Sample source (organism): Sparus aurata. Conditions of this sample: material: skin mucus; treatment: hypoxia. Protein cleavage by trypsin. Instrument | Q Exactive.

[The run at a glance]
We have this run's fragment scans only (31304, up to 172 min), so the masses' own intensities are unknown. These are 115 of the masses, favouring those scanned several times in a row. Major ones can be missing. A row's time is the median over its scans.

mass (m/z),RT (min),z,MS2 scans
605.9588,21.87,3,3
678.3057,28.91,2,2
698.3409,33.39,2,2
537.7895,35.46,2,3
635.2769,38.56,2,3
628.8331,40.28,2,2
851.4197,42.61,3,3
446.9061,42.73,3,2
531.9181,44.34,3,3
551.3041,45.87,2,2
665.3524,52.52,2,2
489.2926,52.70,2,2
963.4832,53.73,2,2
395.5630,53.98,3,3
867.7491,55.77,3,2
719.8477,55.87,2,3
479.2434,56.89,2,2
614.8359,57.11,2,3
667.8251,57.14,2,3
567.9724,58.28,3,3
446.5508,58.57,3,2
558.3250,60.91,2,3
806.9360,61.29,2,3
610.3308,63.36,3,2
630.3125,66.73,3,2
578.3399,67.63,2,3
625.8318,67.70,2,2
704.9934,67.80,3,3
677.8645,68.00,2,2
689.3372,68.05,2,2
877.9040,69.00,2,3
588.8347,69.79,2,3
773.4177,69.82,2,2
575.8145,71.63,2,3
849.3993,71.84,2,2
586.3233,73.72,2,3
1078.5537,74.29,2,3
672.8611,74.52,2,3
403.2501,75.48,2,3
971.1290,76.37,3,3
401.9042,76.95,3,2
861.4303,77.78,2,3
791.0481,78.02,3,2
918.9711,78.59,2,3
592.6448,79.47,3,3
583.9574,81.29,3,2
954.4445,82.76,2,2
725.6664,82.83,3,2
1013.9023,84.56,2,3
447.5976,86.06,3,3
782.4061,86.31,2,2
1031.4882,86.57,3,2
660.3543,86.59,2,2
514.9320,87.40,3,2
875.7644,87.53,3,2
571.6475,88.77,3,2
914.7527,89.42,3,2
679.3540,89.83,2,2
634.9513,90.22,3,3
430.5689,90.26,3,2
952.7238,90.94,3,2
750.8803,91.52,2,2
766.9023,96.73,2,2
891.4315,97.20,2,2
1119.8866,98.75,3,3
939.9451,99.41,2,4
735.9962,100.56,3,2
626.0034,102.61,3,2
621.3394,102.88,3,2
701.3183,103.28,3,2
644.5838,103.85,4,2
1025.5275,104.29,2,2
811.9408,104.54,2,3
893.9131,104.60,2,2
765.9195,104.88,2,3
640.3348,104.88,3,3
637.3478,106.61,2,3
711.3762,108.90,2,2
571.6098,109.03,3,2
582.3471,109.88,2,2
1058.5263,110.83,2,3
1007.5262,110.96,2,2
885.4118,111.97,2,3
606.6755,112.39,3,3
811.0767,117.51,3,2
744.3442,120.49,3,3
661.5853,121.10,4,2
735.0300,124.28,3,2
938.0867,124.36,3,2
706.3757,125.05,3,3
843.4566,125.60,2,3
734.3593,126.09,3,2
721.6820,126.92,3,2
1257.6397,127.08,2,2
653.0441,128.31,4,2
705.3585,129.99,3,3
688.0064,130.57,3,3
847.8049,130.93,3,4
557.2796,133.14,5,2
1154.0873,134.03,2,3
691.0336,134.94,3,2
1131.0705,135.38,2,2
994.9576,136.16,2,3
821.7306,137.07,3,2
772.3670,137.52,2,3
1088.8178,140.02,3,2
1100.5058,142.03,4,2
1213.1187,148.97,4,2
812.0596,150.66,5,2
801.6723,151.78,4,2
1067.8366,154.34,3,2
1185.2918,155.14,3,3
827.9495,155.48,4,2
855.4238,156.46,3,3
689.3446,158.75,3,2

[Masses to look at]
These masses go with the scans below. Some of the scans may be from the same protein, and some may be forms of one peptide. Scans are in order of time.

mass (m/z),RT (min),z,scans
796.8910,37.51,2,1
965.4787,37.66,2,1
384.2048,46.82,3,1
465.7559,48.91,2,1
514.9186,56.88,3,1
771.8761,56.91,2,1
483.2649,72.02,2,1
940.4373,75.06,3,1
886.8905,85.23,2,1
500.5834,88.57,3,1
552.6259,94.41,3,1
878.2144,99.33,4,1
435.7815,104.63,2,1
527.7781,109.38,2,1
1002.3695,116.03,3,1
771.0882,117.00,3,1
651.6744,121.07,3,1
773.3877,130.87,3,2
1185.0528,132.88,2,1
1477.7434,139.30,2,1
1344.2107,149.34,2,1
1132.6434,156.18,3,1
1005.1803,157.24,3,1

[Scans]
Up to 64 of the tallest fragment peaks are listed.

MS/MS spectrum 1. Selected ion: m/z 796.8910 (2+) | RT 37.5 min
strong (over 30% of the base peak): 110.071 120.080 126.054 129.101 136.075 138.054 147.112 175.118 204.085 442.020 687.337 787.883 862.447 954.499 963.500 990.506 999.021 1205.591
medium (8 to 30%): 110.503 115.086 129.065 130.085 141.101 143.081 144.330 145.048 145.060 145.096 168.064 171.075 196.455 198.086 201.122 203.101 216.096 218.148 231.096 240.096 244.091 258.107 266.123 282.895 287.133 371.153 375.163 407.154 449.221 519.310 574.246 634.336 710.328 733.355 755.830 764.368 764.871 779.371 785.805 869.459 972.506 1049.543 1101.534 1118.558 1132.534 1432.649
ID: QSATSQQEVDSLTAK
ID confidence: confident
Other possibilities: none
Protein: FYVE and coiled-coil domain autophagy adaptor 1 (FYCO1, A0A671VCK0)
Ion assignments:
129.10 y(1)-H2O
130.09 y(1)-NH3
147.11 y(1)
198.09 b(2)-H2O
201.12 y(2)-NH3
216.10 b(2)
218.15 y(2)
287.13 b(3)
371.15 b(4)-NH3
519.31 y(5)
634.34 y(6)
787.88 precursor-H2O^2
862.45 y(8)
990.51 y(9)
1101.53 y(10)-NH3
1118.56 y(10)
1205.59 y(11)

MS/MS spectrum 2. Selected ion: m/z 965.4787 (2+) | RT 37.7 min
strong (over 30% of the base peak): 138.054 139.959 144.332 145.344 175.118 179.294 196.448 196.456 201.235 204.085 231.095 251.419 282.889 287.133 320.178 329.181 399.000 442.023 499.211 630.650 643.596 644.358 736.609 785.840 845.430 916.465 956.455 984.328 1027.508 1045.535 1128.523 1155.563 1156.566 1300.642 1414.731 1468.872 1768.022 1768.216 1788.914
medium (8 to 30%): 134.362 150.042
ID: TEASQIQQQAGGSPTVEAK
ID confidence: probable
Other possibilities: none
Protein: Matrin-type domain-containing protein (LOC115589118, A0A671TNU1)
Ion assignments:
231.10 b(2)
287.13 int. ASQ
329.18 y(3)-H2O
499.21 b(5)-H2O
644.36 y(6)
845.43 y(9)
916.47 y(10)
1155.56 y(12)-NH3
1156.57 y(12)-NH3 iso1
1300.64 y(13)

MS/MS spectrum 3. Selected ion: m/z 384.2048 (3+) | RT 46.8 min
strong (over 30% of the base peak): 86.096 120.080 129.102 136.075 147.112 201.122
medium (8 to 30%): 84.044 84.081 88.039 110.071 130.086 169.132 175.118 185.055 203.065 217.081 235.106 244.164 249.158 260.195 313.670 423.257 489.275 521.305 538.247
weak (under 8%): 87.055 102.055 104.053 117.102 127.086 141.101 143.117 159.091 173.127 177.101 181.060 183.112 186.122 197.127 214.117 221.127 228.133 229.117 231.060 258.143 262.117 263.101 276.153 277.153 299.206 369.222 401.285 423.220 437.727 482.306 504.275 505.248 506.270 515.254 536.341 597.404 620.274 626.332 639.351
ID: YLTFHNTVR
ID confidence: confident
Other possibilities: none
Protein: Acyl-CoA thioesterase 9, tandem duplicate 1 (ACOT9, A0A671XFC5)
Ion assignments:
86.10 Imm-L/I
87.06 Imm-N
110.07 Imm-H
120.08 Imm-F
136.08 Imm-Y
175.12 y(1)
249.16 a(2)
277.15 b(2)
313.67 y(5)^2
437.73 y(7)^2
489.28 y(4)
626.33 y(5)

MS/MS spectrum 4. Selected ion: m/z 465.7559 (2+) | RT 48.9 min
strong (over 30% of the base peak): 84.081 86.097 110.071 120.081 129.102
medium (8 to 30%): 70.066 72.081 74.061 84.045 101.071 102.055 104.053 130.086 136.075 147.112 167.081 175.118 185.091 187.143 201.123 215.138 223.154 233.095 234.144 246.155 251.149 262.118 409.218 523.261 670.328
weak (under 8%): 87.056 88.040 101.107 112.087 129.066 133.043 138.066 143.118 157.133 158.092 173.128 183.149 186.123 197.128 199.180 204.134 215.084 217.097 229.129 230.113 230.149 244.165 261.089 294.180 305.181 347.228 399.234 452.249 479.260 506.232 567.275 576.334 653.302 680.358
ID: HLIDFTGK
ID confidence: confident
Other possibilities: none
Protein: 2',3'-cyclic-nucleotide 3'-phosphodiesterase (cnp, A0A671XM69)
Ion assignments:
74.06 Imm-T
84.08 Imm-K-NH3
86.10 Imm-L/I
88.04 Imm-D
101.11 Imm-K
110.07 Imm-H
120.08 Imm-F
129.10 y(1)-H2O
130.09 y(1)-NH3
147.11 y(1)
186.12 y(2)-H2O
204.13 y(2)
223.15 a(2)
251.15 b(2)
305.18 y(3)
452.25 y(4)
479.26 b(4)
567.28 y(5)
680.36 y(6)

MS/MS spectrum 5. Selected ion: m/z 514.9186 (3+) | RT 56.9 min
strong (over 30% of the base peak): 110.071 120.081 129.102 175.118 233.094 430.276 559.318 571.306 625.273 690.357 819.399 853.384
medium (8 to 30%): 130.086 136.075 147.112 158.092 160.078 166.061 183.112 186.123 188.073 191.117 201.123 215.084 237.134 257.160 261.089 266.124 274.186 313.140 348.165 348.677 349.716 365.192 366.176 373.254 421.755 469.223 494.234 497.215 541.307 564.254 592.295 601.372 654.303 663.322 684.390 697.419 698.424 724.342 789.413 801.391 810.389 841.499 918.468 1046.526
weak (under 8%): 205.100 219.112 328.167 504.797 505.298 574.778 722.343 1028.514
ID: MEVHQVEMEGVVR
ID confidence: confident
Other possibilities: none
Protein: Caveolae associated protein 2b (A0A671YW72)
Ion assignments:
110.07 Imm-H
158.09 y(1)-NH3
175.12 y(1)
233.09 a(2)
237.13 int. VH
257.16 y(2)-NH3
261.09 b(2)
266.12 int. HQ
274.19 y(2)
313.14 b(5)^2
348.17 int. EVH-H2O
365.19 int. VHQ
366.18 int. EVH
373.25 y(3)
430.28 y(4)
469.22 a(4)
494.23 int. EVHQ
497.22 b(4)
541.31 y(5)-H2O
559.32 y(5)
592.30 y(10)^2
625.27 b(5)
690.36 y(6)
724.34 b(6)
801.39 y(7)-H2O
819.40 y(7)
853.38 b(7)
918.47 y(8)
1028.51 y(9)-H2O
1046.53 y(9)

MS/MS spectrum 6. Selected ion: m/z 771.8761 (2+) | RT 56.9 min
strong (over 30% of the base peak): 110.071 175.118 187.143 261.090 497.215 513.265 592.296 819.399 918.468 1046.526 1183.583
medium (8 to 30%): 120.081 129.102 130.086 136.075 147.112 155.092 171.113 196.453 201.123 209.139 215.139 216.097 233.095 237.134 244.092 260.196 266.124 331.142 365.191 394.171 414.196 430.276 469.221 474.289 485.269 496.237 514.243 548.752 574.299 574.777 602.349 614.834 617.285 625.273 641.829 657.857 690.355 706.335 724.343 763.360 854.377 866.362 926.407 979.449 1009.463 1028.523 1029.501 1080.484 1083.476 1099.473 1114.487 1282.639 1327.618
The same neutral mass as scan 5, at another charge and at about the same time. Shared peaks include that scan's b(6), y(1), y(4), y(6), y(7), y(8), y(9) and y(10)^2.
ID: MEVHQVEMEGVVR
ID confidence: confident
Other possibilities: none
Protein: Caveolae associated protein 2b (A0A671YW72)
Ion assignments:
110.07 Imm-H
175.12 y(1)
209.14 int. VH-CO
233.10 a(2)
237.13 int. VH
261.09 b(2)
266.12 int. HQ
365.19 int. VHQ
430.28 y(4)
469.22 a(4)
497.22 b(4)
592.30 y(10)^2
625.27 b(5)
641.83 y(11)^2
690.36 y(6)
706.34 b(6)-H2O
724.34 b(6)
763.36 precursor-NH3^2
819.40 y(7)
918.47 y(8)
1028.52 y(9)-H2O
1029.50 y(9)-NH3
1046.53 y(9)
1183.58 y(10)

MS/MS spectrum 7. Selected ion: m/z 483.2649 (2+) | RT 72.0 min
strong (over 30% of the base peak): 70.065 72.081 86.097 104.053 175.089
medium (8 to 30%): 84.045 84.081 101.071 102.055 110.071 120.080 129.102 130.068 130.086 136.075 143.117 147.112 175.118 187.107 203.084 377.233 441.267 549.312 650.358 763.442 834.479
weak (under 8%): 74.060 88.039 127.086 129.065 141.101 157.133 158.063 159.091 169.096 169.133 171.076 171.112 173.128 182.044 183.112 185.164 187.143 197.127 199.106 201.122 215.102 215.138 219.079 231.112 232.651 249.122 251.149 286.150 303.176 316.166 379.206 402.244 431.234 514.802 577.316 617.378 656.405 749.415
ID: MALTFVQR
ID confidence: confident
Other possibilities: none
Protein: COP9 signalosome complex subunit 1 (GPS1, A0A671VGP9)
Ion assignments:
72.08 Imm-V
74.06 Imm-T
84.05 Imm-Q-NH3
86.10 Imm-L/I
101.07 Imm-Q
104.05 Imm-M
120.08 Imm-F
175.09 a(2)
175.12 y(1)
187.14 int. LT-CO
197.13 int. LT-H2O
203.08 b(2)
215.14 int. LT
231.11 int. TF-H2O
249.12 int. TF
286.15 y(2)-NH3
303.18 y(2)
316.17 b(3)
402.24 y(3)
549.31 y(4)
650.36 y(5)
763.44 y(6)
834.48 y(7)

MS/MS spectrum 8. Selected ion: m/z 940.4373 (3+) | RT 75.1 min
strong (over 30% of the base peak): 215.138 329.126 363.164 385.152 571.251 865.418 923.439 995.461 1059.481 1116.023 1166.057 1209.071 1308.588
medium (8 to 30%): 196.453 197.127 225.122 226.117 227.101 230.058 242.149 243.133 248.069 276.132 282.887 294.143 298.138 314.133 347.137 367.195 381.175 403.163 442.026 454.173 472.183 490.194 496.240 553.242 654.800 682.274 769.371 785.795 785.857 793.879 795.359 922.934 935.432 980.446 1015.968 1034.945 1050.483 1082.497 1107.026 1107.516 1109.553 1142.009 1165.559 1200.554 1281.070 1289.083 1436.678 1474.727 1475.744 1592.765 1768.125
ID: ELC(+57.02)SVISADDHGVKPESPESSVEGYK
ID confidence: confident
Other possibilities: none
Protein: 2',3'-cyclic-nucleotide 3'-phosphodiesterase (cnp, A0A671XM69)
Ion assignments:
215.14 a(2)
225.12 b(2)-H2O
227.10 int. PE
230.06 int. C(+57.02)S-H2O
243.13 b(2)
248.07 int. C(+57.02)S
314.13 int. PES
329.13 int. C(+57.02)SV-H2O
347.14 int. C(+57.02)SV
367.20 y(3)
385.15 b(3)-H2O
403.16 b(3)
472.18 b(4)-H2O
490.19 b(4)
496.24 y(4)
571.25 b(5)-H2O
654.80 y(12)^2
769.37 y(7)
865.42 y(16)^2
922.93 y(17)^2
923.44 y(17)^2 iso1
980.45 y(18)^2
995.46 y(9)
1015.97 y(19)^2
1050.48 y(20)-H2O^2
1059.48 y(20)^2
1082.50 y(10)
1107.03 y(21)-H2O^2
1107.52 y(21)-NH3^2
1116.02 y(21)^2
1165.56 y(22)^2
1200.55 y(23)-NH3^2
1209.07 y(23)^2
1289.08 y(24)^2
1308.59 y(12)
1436.68 y(13)
1592.77 y(15)

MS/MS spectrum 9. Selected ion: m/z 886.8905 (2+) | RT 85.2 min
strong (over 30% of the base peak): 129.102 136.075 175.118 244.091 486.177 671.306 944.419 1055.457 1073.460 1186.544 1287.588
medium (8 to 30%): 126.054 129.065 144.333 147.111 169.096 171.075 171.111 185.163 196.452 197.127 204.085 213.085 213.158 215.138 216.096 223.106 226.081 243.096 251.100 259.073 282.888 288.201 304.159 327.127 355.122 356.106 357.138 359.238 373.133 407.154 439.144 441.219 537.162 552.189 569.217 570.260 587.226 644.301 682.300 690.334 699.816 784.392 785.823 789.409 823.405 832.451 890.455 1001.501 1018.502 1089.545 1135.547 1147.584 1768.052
ID: (+42.01)-AENETLEC(+57.02)ITEHER
ID confidence: confident
Other possibilities: none
Protein: Exocyst complex component (EXOC6, A0A671UZG6)
Ion assignments:
175.12 y(1)
197.13 int. TL-H2O
215.14 int. TL
216.10 int. EN-CO
226.08 int. EN-H2O
243.10 b(2)
244.09 int. EN
304.16 y(2)
355.12 int. ENE-H2O
357.14 b(3)
373.13 int. ENE
441.22 y(3)
486.18 b(4)
569.22 b(5)-H2O
570.26 y(4)
587.23 b(5)
644.30 y(10)^2
671.31 y(5)
682.30 b(6)-H2O
699.82 y(11)-H2O^2
784.39 y(6)
944.42 y(7)
1055.46 y(8)-H2O
1073.46 y(8)
1186.54 y(9)
1287.59 y(10)

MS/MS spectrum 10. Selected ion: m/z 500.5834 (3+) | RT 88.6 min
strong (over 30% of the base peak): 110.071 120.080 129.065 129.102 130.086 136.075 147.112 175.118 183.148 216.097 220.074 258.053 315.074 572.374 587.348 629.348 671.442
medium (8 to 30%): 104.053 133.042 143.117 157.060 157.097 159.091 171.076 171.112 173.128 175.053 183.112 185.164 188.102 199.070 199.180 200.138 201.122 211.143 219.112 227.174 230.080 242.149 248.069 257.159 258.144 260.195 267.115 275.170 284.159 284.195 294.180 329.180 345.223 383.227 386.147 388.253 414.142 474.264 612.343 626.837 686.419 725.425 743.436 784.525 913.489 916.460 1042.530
ID: C(+57.02)SPIEGMLSHQLK
ID confidence: confident
Other possibilities: none
Protein: Proliferation-associated 2G4, a (PA2G4, A0A671WCM6)
Ion assignments:
104.05 Imm-M
110.07 Imm-H
129.10 y(1)-H2O
130.09 y(1)-NH3
133.04 a(1)
147.11 y(1)
220.07 a(2)
248.07 b(2)
260.20 y(2)
388.25 y(3)
612.34 y(5)
626.84 y(11)^2
725.43 y(6)
913.49 y(8)
1042.53 y(9)

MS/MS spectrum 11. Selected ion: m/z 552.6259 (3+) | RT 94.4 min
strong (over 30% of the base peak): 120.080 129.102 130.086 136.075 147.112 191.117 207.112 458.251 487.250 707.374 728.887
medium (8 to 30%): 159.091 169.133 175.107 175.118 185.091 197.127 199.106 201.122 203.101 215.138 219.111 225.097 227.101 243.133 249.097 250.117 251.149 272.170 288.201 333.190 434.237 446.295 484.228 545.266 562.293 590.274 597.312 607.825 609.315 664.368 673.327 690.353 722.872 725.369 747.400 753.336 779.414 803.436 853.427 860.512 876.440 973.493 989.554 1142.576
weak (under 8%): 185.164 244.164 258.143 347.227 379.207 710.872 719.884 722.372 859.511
ID: AFQHLQQLQQTWK
ID confidence: confident
Other possibilities: none
Protein: Geranylgeranyl transferase type-1 subunit beta (CCDC112, A0A671UL71)
Ion assignments:
120.08 Imm-F
129.10 y(1)-H2O
130.09 y(1)-NH3
147.11 y(1)
159.09 Imm-W
191.12 a(2)
219.11 b(2)
333.19 y(2)
379.21 int. QHL
434.24 y(3)
484.23 b(4)
545.27 y(4)-NH3
562.29 y(4)
597.31 b(5)
673.33 y(5)-NH3
690.35 y(5)
710.87 y(11)-NH3^2
725.37 b(6)
803.44 y(6)
853.43 b(7)

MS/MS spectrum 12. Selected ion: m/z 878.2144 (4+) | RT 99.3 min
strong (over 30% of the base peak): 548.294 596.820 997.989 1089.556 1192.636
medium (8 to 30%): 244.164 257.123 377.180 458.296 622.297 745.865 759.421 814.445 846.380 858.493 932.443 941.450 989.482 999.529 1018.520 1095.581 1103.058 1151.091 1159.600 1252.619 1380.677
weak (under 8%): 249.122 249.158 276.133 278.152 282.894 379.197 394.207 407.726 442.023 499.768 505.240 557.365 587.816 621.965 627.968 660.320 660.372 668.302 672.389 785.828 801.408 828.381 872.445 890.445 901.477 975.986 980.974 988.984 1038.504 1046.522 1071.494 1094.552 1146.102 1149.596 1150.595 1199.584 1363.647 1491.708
ID: GPNQGPHGTPQKPQQNQSLPIIPPPSPGPALTMK
ID confidence: probable
Other possibilities: none
Protein: Splicing factor proline/glutamine-rich (sfpq, A0A671YVS8)
Ion assignments:
257.12 int. QQ
278.15 y(2)
379.20 y(3)
407.73 y(8)^2
499.77 y(10)^2
548.29 y(11)^2
587.82 y(12)-H2O^2
596.82 y(12)^2
627.97 b(18)^3
660.37 y(6)
814.45 y(8)
846.38 b(9)
858.49 y(17)^2
901.48 y(9)
932.44 b(18)-H2O^2
941.45 b(18)^2
988.98 b(19)-H2O^2
989.48 b(19)-NH3^2
997.99 b(19)^2
1046.52 b(20)^2
1071.49 b(11)
1094.55 b(21)-NH3^2
1095.58 y(11)
1103.06 b(21)^2
1150.60 b(22)-H2O^2
1151.09 b(22)-NH3^2
1159.60 b(22)^2
1192.64 y(12)
1199.58 b(12)
Probable co-eluting peptide: TFQQYAC(+57.02)VSDVTLPK/2 at m/z 878.93, with y(2) 244.16, b(2) 249.12, b(3) 377.18, y(4) 458.30, b(4) 505.24, y(5) 557.37, b(5) 668.30, y(6) 672.39, y(7) 759.42, y(9) 1018.52, y(10) 1089.56, y(11) 1252.62, y(12) 1380.68

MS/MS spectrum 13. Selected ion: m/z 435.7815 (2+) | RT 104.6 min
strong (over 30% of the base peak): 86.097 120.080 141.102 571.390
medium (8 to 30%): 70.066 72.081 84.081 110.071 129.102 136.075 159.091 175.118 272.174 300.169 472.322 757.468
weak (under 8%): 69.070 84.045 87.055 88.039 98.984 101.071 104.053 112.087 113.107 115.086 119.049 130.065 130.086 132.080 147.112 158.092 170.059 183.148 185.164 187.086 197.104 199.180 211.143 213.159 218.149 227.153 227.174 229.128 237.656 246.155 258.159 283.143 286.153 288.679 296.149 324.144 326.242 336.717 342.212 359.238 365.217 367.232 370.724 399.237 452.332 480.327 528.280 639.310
ID: IWVILAR
ID confidence: probable
Other possibilities: none
Protein: Phosphatidylcholine transfer protein (PCTP, A0A671X597)
Ion assignments:
72.08 Imm-V
86.10 Imm-L/I
112.09 Imm-R-NH3
158.09 y(1)-NH3
159.09 Imm-W
175.12 y(1)
185.16 int. VI-CO
199.18 int. IL-CO
213.16 int. VI
227.17 int. IL
229.13 y(2)-NH3
246.16 y(2)
258.16 int. WV-CO
272.17 a(2)
286.15 int. WV
300.17 b(2)
326.24 int. VIL
342.21 y(3)-NH3
359.24 y(3)
370.72 y(6)-NH3^2
399.24 b(3)
472.32 y(4)
571.39 y(5)
757.47 y(6)

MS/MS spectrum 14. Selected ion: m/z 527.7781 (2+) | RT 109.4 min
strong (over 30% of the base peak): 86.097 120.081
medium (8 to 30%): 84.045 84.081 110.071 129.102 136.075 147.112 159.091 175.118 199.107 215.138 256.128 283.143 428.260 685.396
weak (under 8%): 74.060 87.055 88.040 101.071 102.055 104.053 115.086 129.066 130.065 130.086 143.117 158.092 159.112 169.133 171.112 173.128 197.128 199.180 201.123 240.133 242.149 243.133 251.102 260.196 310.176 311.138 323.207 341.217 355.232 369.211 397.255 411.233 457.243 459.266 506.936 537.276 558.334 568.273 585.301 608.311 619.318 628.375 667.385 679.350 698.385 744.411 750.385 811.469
ID: YFWVGLNR
ID confidence: possible
Other possibilities: none
Protein: Lymphocyte antigen 75 (LY75, A0A671XYD7), if the peptide is right
Ion assignments:
86.10 Imm-L/I
87.06 Imm-N
120.08 Imm-F
136.08 Imm-Y
143.12 int. GL-CO
158.09 y(1)-NH3
159.09 Imm-W
171.11 int. GL
175.12 y(1)
283.14 a(2)
311.14 b(2)
459.27 y(4)
558.33 y(5)
744.41 y(6)
Probable co-eluting peptide: ELLIQFYK/2 at m/z 527.30, with y(1) 147.11, b(2) 243.13, y(2) 310.18, y(3) 457.24, y(4) 585.30, y(5) 698.39, y(6) 811.47

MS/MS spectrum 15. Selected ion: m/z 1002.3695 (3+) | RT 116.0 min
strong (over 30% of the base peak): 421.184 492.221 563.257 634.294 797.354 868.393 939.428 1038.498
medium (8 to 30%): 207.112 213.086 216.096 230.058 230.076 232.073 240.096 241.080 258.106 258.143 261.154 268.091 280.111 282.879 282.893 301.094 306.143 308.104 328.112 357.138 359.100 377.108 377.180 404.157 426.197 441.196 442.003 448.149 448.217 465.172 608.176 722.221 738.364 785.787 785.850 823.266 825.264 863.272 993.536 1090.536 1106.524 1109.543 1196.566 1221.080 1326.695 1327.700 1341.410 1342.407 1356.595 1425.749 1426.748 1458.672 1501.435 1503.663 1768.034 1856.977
ID: unassigned

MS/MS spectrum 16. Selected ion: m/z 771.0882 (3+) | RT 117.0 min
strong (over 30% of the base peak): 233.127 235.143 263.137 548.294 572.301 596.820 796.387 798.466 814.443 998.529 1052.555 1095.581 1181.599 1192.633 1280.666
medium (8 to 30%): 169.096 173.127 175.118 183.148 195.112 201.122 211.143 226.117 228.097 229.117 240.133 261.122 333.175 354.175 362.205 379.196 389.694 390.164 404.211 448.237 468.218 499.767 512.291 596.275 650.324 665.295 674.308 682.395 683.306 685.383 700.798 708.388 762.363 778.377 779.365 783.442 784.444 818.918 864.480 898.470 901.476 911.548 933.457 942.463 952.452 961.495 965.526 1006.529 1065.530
Relative to scan 12, this peptide measures about 1198.59 Da lighter. The peaks in common include scan 12's y(3), y(8), y(9), y(10)^2, y(11), y(11)^2, y(12) and y(12)^2.
ID: PQQNQSLPIIPPPSPGPALTMK
ID confidence: confident
Other possibilities: none
Protein: Splicing factor proline/glutamine-rich (sfpq, A0A671YVS8)
Ion assignments:
226.12 b(2)
261.12 y(2)-NH3
354.18 b(3)
379.20 y(3)
468.22 b(4)
499.77 y(10)^2
548.29 y(11)^2
596.28 b(5)
596.82 y(12)^2
665.30 b(6)-H2O
683.31 b(6)
778.38 b(7)-H2O
779.37 b(7)-NH3
796.39 b(7)
814.44 y(8)
901.48 y(9)
998.53 y(10)
1006.53 b(9)
1095.58 y(11)
1192.63 y(12)

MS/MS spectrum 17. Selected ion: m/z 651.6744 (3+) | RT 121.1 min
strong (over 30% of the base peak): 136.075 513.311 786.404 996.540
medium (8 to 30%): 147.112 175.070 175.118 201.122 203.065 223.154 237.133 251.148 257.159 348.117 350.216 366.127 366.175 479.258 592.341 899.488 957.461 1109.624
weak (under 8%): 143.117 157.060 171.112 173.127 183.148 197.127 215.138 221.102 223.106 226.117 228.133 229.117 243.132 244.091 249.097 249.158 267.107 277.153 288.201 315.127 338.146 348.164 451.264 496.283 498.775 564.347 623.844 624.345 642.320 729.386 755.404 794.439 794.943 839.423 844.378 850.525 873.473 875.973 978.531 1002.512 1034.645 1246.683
ID: DSYLEVHLPLGSEPQLR
ID confidence: confident
Other possibilities: none
Protein: Acyl-CoA thioesterase 9, tandem duplicate 1 (ACOT9, A0A671XFC5)
Ion assignments:
136.08 Imm-Y
143.12 int. LG-CO
171.11 int. LG
175.07 a(2)
175.12 y(1)
201.12 int. EV-CO
203.07 b(2)
215.14 int. LE-CO
223.15 int. HL-CO
226.12 int. PQ
229.12 int. EV
237.13 int. VH
243.13 int. LE
249.16 int. YL-CO
251.15 int. HL
257.16 y(4)^2
277.15 int. YL
288.20 y(2)
348.12 b(3)-H2O
348.16 int. EVH-H2O
350.22 int. VHL
366.13 b(3)
366.18 int. EVH
479.26 int. LEVH
496.28 y(4)-NH3
498.78 y(9)^2
513.31 y(4)
623.84 y(11)^2
624.35 y(5)-H2O
729.39 y(6)
786.40 y(7)
794.44 y(14)^2
794.94 y(14)^2 iso1
844.38 b(7)
875.97 y(15)^2
899.49 y(8)
957.46 b(8)
978.53 y(9)-H2O
996.54 y(9)
1109.62 y(10)
1246.68 y(11)

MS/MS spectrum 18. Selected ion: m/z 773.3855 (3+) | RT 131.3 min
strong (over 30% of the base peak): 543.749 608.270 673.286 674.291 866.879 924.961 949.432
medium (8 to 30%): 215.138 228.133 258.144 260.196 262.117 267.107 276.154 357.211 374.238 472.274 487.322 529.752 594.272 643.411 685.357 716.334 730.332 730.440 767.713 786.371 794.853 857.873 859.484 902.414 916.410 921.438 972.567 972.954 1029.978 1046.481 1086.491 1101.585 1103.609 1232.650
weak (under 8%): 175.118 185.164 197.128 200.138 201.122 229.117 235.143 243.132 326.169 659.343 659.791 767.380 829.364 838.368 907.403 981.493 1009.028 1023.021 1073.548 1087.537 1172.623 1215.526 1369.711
ID: TREGNDLYHEMIESGVINLK
ID confidence: confident
Other possibilities: none
Protein: ATP synthase subunit beta (ATP5F1B, A0A671YXY2)
Ion assignments:
200.14 int. IN-CO
201.12 int. DL-CO
215.14 int. IE-CO
228.13 int. IN
229.12 int. DL
243.13 int. IE
260.20 y(2)
267.11 int. HE
357.21 y(3)-NH3
374.24 y(3)
487.32 y(4)
543.75 b(9)^2
608.27 b(10)^2
643.41 y(6)
673.29 b(6)
685.36 y(12)^2
730.33 b(12)^2
730.44 y(7)
767.38 precursor-H2O^3
767.71 precursor-NH3^3
786.37 b(7)
794.85 b(13)^2
829.36 b(14)-H2O^2
838.37 b(14)^2
857.87 b(15)-H2O^2
859.48 y(8)
866.88 b(15)^2
907.40 b(16)-H2O^2
916.41 b(16)^2
921.44 a(8)
949.43 b(8)
972.57 y(9)
972.95 b(17)^2
1029.98 b(18)^2
1086.49 b(9)
1103.61 y(10)
1215.53 b(10)
1232.65 y(11)
1369.71 y(12)

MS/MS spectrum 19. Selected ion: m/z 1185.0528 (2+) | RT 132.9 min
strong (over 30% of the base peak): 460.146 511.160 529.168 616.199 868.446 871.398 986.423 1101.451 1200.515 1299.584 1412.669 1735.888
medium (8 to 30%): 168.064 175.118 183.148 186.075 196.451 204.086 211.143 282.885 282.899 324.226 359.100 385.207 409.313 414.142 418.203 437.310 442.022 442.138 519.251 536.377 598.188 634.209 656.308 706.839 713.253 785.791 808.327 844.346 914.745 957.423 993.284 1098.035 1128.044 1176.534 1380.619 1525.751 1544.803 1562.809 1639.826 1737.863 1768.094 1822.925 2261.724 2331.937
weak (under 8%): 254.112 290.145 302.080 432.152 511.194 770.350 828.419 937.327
ID: C(+39.99)SAGTSSPLLLVVDDTNHTQDR
ID confidence: likely
Other possibilities: none
Protein: 2',3'-cyclic-nucleotide 3'-phosphodiesterase (cnp, A0A671XM69), if the peptide is right
Ion assignments:
175.12 y(1)
183.15 int. PL-CO
211.14 int. PL
290.15 y(2)
302.08 b(3)
324.23 int. PLL
359.10 b(4)
385.21 int. SSPL
418.20 y(3)
432.15 a(5)
437.31 int. PLLL
442.14 b(5)-H2O
460.15 b(5)
519.25 y(4)
529.17 b(6)-H2O
536.38 int. PLLLV
616.20 b(7)-H2O
634.21 b(7)
656.31 y(5)
706.84 y(12)^2
713.25 b(8)-H2O
770.35 y(6)
844.35 b(9)
868.45 y(15)^2
871.40 y(7)
957.42 b(10)
986.42 y(8)
1101.45 y(9)
1176.53 precursor-NH3^2
1200.52 y(10)
1299.58 y(11)
1412.67 y(12)
1525.75 y(13)
1735.89 y(15)
1822.93 y(16)

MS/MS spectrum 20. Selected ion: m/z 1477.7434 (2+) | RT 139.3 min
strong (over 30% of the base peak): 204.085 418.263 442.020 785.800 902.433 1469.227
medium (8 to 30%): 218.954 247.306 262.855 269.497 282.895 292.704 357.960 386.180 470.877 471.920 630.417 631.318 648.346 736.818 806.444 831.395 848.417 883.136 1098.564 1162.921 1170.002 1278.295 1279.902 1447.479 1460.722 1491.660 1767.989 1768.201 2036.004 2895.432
ID: QTAPIHAEAPEFTDMSVEQEILVTGIK
ID confidence: possible
Other possibilities: none
Protein: ATP synthase subunit beta (ATP5F1B, A0A671YXY2), if the peptide is right
Ion assignments:
418.26 y(4)
630.42 y(6)
631.32 b(6)-NH3
648.35 b(6)
831.40 b(8)-NH3
848.42 b(8)
902.43 b(9)-NH3
1469.23 precursor-NH3^2
1491.66 b(14)-NH3
2036.00 y(18)

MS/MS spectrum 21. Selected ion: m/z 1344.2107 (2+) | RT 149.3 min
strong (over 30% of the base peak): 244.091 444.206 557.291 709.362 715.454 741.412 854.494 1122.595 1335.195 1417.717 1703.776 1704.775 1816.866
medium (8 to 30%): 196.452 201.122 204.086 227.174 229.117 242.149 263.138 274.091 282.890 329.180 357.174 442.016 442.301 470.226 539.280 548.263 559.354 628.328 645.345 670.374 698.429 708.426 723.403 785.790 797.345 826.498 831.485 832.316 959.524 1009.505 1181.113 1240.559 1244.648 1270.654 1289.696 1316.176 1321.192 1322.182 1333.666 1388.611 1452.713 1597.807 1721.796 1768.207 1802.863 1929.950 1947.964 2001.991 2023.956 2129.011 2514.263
ID: SLQDIIAILGMDELSEEDRLTVAR
ID confidence: probable
Other possibilities: none
Protein: ATP synthase subunit beta (ATP5F1B, A0A671YXY2)
Ion assignments:
201.12 b(2)
227.17 int. II
229.12 int. DI
242.15 int. LQ
244.09 int. QD
329.18 b(3)
357.17 int. LQD
444.21 b(4)
539.28 b(5)-H2O
557.29 b(5)
559.35 y(5)
670.37 b(6)
698.43 y(6)-NH3
709.36 y(12)^2
715.45 y(6)
723.40 b(7)-H2O
741.41 b(7)
826.50 a(8)
854.49 b(8)
959.52 y(8)
1009.51 y(18)^2
1122.60 y(20)^2
1270.65 b(12)
1335.20 precursor-H2O^2
1417.72 y(12)
1703.78 y(15)-NH3
1704.78 y(15)-NH3 iso1
1816.87 y(16)-NH3
1929.95 y(17)-NH3
2129.01 b(19)

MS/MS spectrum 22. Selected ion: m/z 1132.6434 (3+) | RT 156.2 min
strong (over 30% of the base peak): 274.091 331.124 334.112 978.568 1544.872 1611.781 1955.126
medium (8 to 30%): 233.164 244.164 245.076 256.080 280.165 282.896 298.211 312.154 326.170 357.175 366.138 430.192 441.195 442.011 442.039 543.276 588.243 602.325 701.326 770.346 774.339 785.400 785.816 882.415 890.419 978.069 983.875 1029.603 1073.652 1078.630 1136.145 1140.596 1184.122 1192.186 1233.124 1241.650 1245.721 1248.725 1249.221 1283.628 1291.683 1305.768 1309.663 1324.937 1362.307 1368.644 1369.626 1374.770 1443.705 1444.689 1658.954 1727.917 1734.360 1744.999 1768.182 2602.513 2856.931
ID: none found

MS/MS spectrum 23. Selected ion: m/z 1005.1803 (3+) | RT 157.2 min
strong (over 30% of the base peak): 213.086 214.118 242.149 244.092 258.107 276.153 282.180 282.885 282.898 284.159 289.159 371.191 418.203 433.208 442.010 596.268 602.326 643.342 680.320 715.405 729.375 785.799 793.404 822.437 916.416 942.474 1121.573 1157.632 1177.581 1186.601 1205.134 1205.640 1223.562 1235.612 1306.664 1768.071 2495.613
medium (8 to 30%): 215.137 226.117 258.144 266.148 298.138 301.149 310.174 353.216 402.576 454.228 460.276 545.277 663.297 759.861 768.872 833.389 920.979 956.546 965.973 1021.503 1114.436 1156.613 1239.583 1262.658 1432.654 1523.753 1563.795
ID: FDPALVEPGFIVHDVADAVDLIFEQEK
ID confidence: probable
Other possibilities: none
Protein: Haloacid dehalogenase-like hydrolase domain-containing 5 (LOC115584497, A0A671W056)
Ion assignments:
258.11 int. ADA
258.14 y(2)-H2O
276.15 y(2)
282.18 int. PAL
643.34 b(6)
663.30 y(5)-NH3
680.32 y(5)
793.40 y(6)
1021.50 y(8)
1121.57 y(20)^2
1177.58 y(21)-NH3^2
1186.60 b(11)
1235.61 y(22)^2
1306.66 y(11)

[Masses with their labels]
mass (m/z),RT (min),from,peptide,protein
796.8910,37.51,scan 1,QSATSQQEVDSLTAK,FYCO1
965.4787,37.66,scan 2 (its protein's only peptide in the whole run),TEASQIQQQAGGSPTVEAK,Matrin-type domain-containing protein (A0A671TNU1) (rests on one peptide)
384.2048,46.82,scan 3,YLTFHNTVR,ACOT9
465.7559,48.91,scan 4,HLIDFTGK,cnp
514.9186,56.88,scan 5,MEVHQVEMEGVVR,Caveolae associated protein 2b (A0A671YW72)
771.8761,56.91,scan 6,MEVHQVEMEGVVR,Caveolae associated protein 2b (A0A671YW72)
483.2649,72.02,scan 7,MALTFVQR,GPS1
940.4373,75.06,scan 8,ELC(+57.02)SVISADDHGVKPESPESSVEGYK,cnp
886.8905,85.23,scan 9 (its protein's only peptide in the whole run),(+42.01)-AENETLEC(+57.02)ITEHER,EXOC6 (rests on one peptide)
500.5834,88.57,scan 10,C(+57.02)SPIEGMLSHQLK,PA2G4
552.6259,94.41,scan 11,AFQHLQQLQQTWK,CCDC112
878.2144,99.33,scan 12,GPNQGPHGTPQKPQQNQSLPIIPPPSPGPALTMK,sfpq
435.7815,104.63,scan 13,IWVILAR,PCTP
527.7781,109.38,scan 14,YFWVGLNR (uncertain),"LY75, if the peptide is right"
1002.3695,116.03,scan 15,unknown,-
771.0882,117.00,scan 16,PQQNQSLPIIPPPSPGPALTMK,sfpq
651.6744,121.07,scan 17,DSYLEVHLPLGSEPQLR,ACOT9
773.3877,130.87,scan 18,TREGNDLYHEMIESGVINLK,ATP5F1B
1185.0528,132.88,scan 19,C(+39.99)SAGTSSPLLLVVDDTNHTQDR (uncertain),"cnp, if the peptide is right"
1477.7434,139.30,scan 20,QTAPIHAEAPEFTDMSVEQEILVTGIK (uncertain),"ATP5F1B, if the peptide is right"
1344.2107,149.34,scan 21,SLQDIIAILGMDELSEEDRLTVAR,ATP5F1B
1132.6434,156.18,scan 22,unknown,-
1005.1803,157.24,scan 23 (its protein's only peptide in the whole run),FDPALVEPGFIVHDVADAVDLIFEQEK,Haloacid dehalogenase-like hydrolase domain-containing 5 (A0A671W056) (rests on one peptide)

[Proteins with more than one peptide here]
- Scans 3 and 17: 2 peptides of Acyl-CoA thioesterase 9, tandem duplicate 1 (ACOT9, A0A671XFC5). These scans cover residues 91-107 and 110-118 of its 434 residues.
- Scans 4 and 8: 2 peptides of 2',3'-cyclic-nucleotide 3'-phosphodiesterase (cnp, A0A671XM69). These scans cover residues 390-415 and 538-545 of its 734 residues. Scan 19 may belong here too.
- Scans 12 and 16: 2 peptides of Splicing factor proline/glutamine-rich (sfpq, A0A671YVS8). These scans cover residues 59-92 of its 676 residues.
- Scans 18 and 21: 2 peptides of ATP synthase subunit beta (ATP5F1B, A0A671YXY2). These scans cover residues 253-272 and 446-469 of its 541 residues. Scan 20 may belong here too.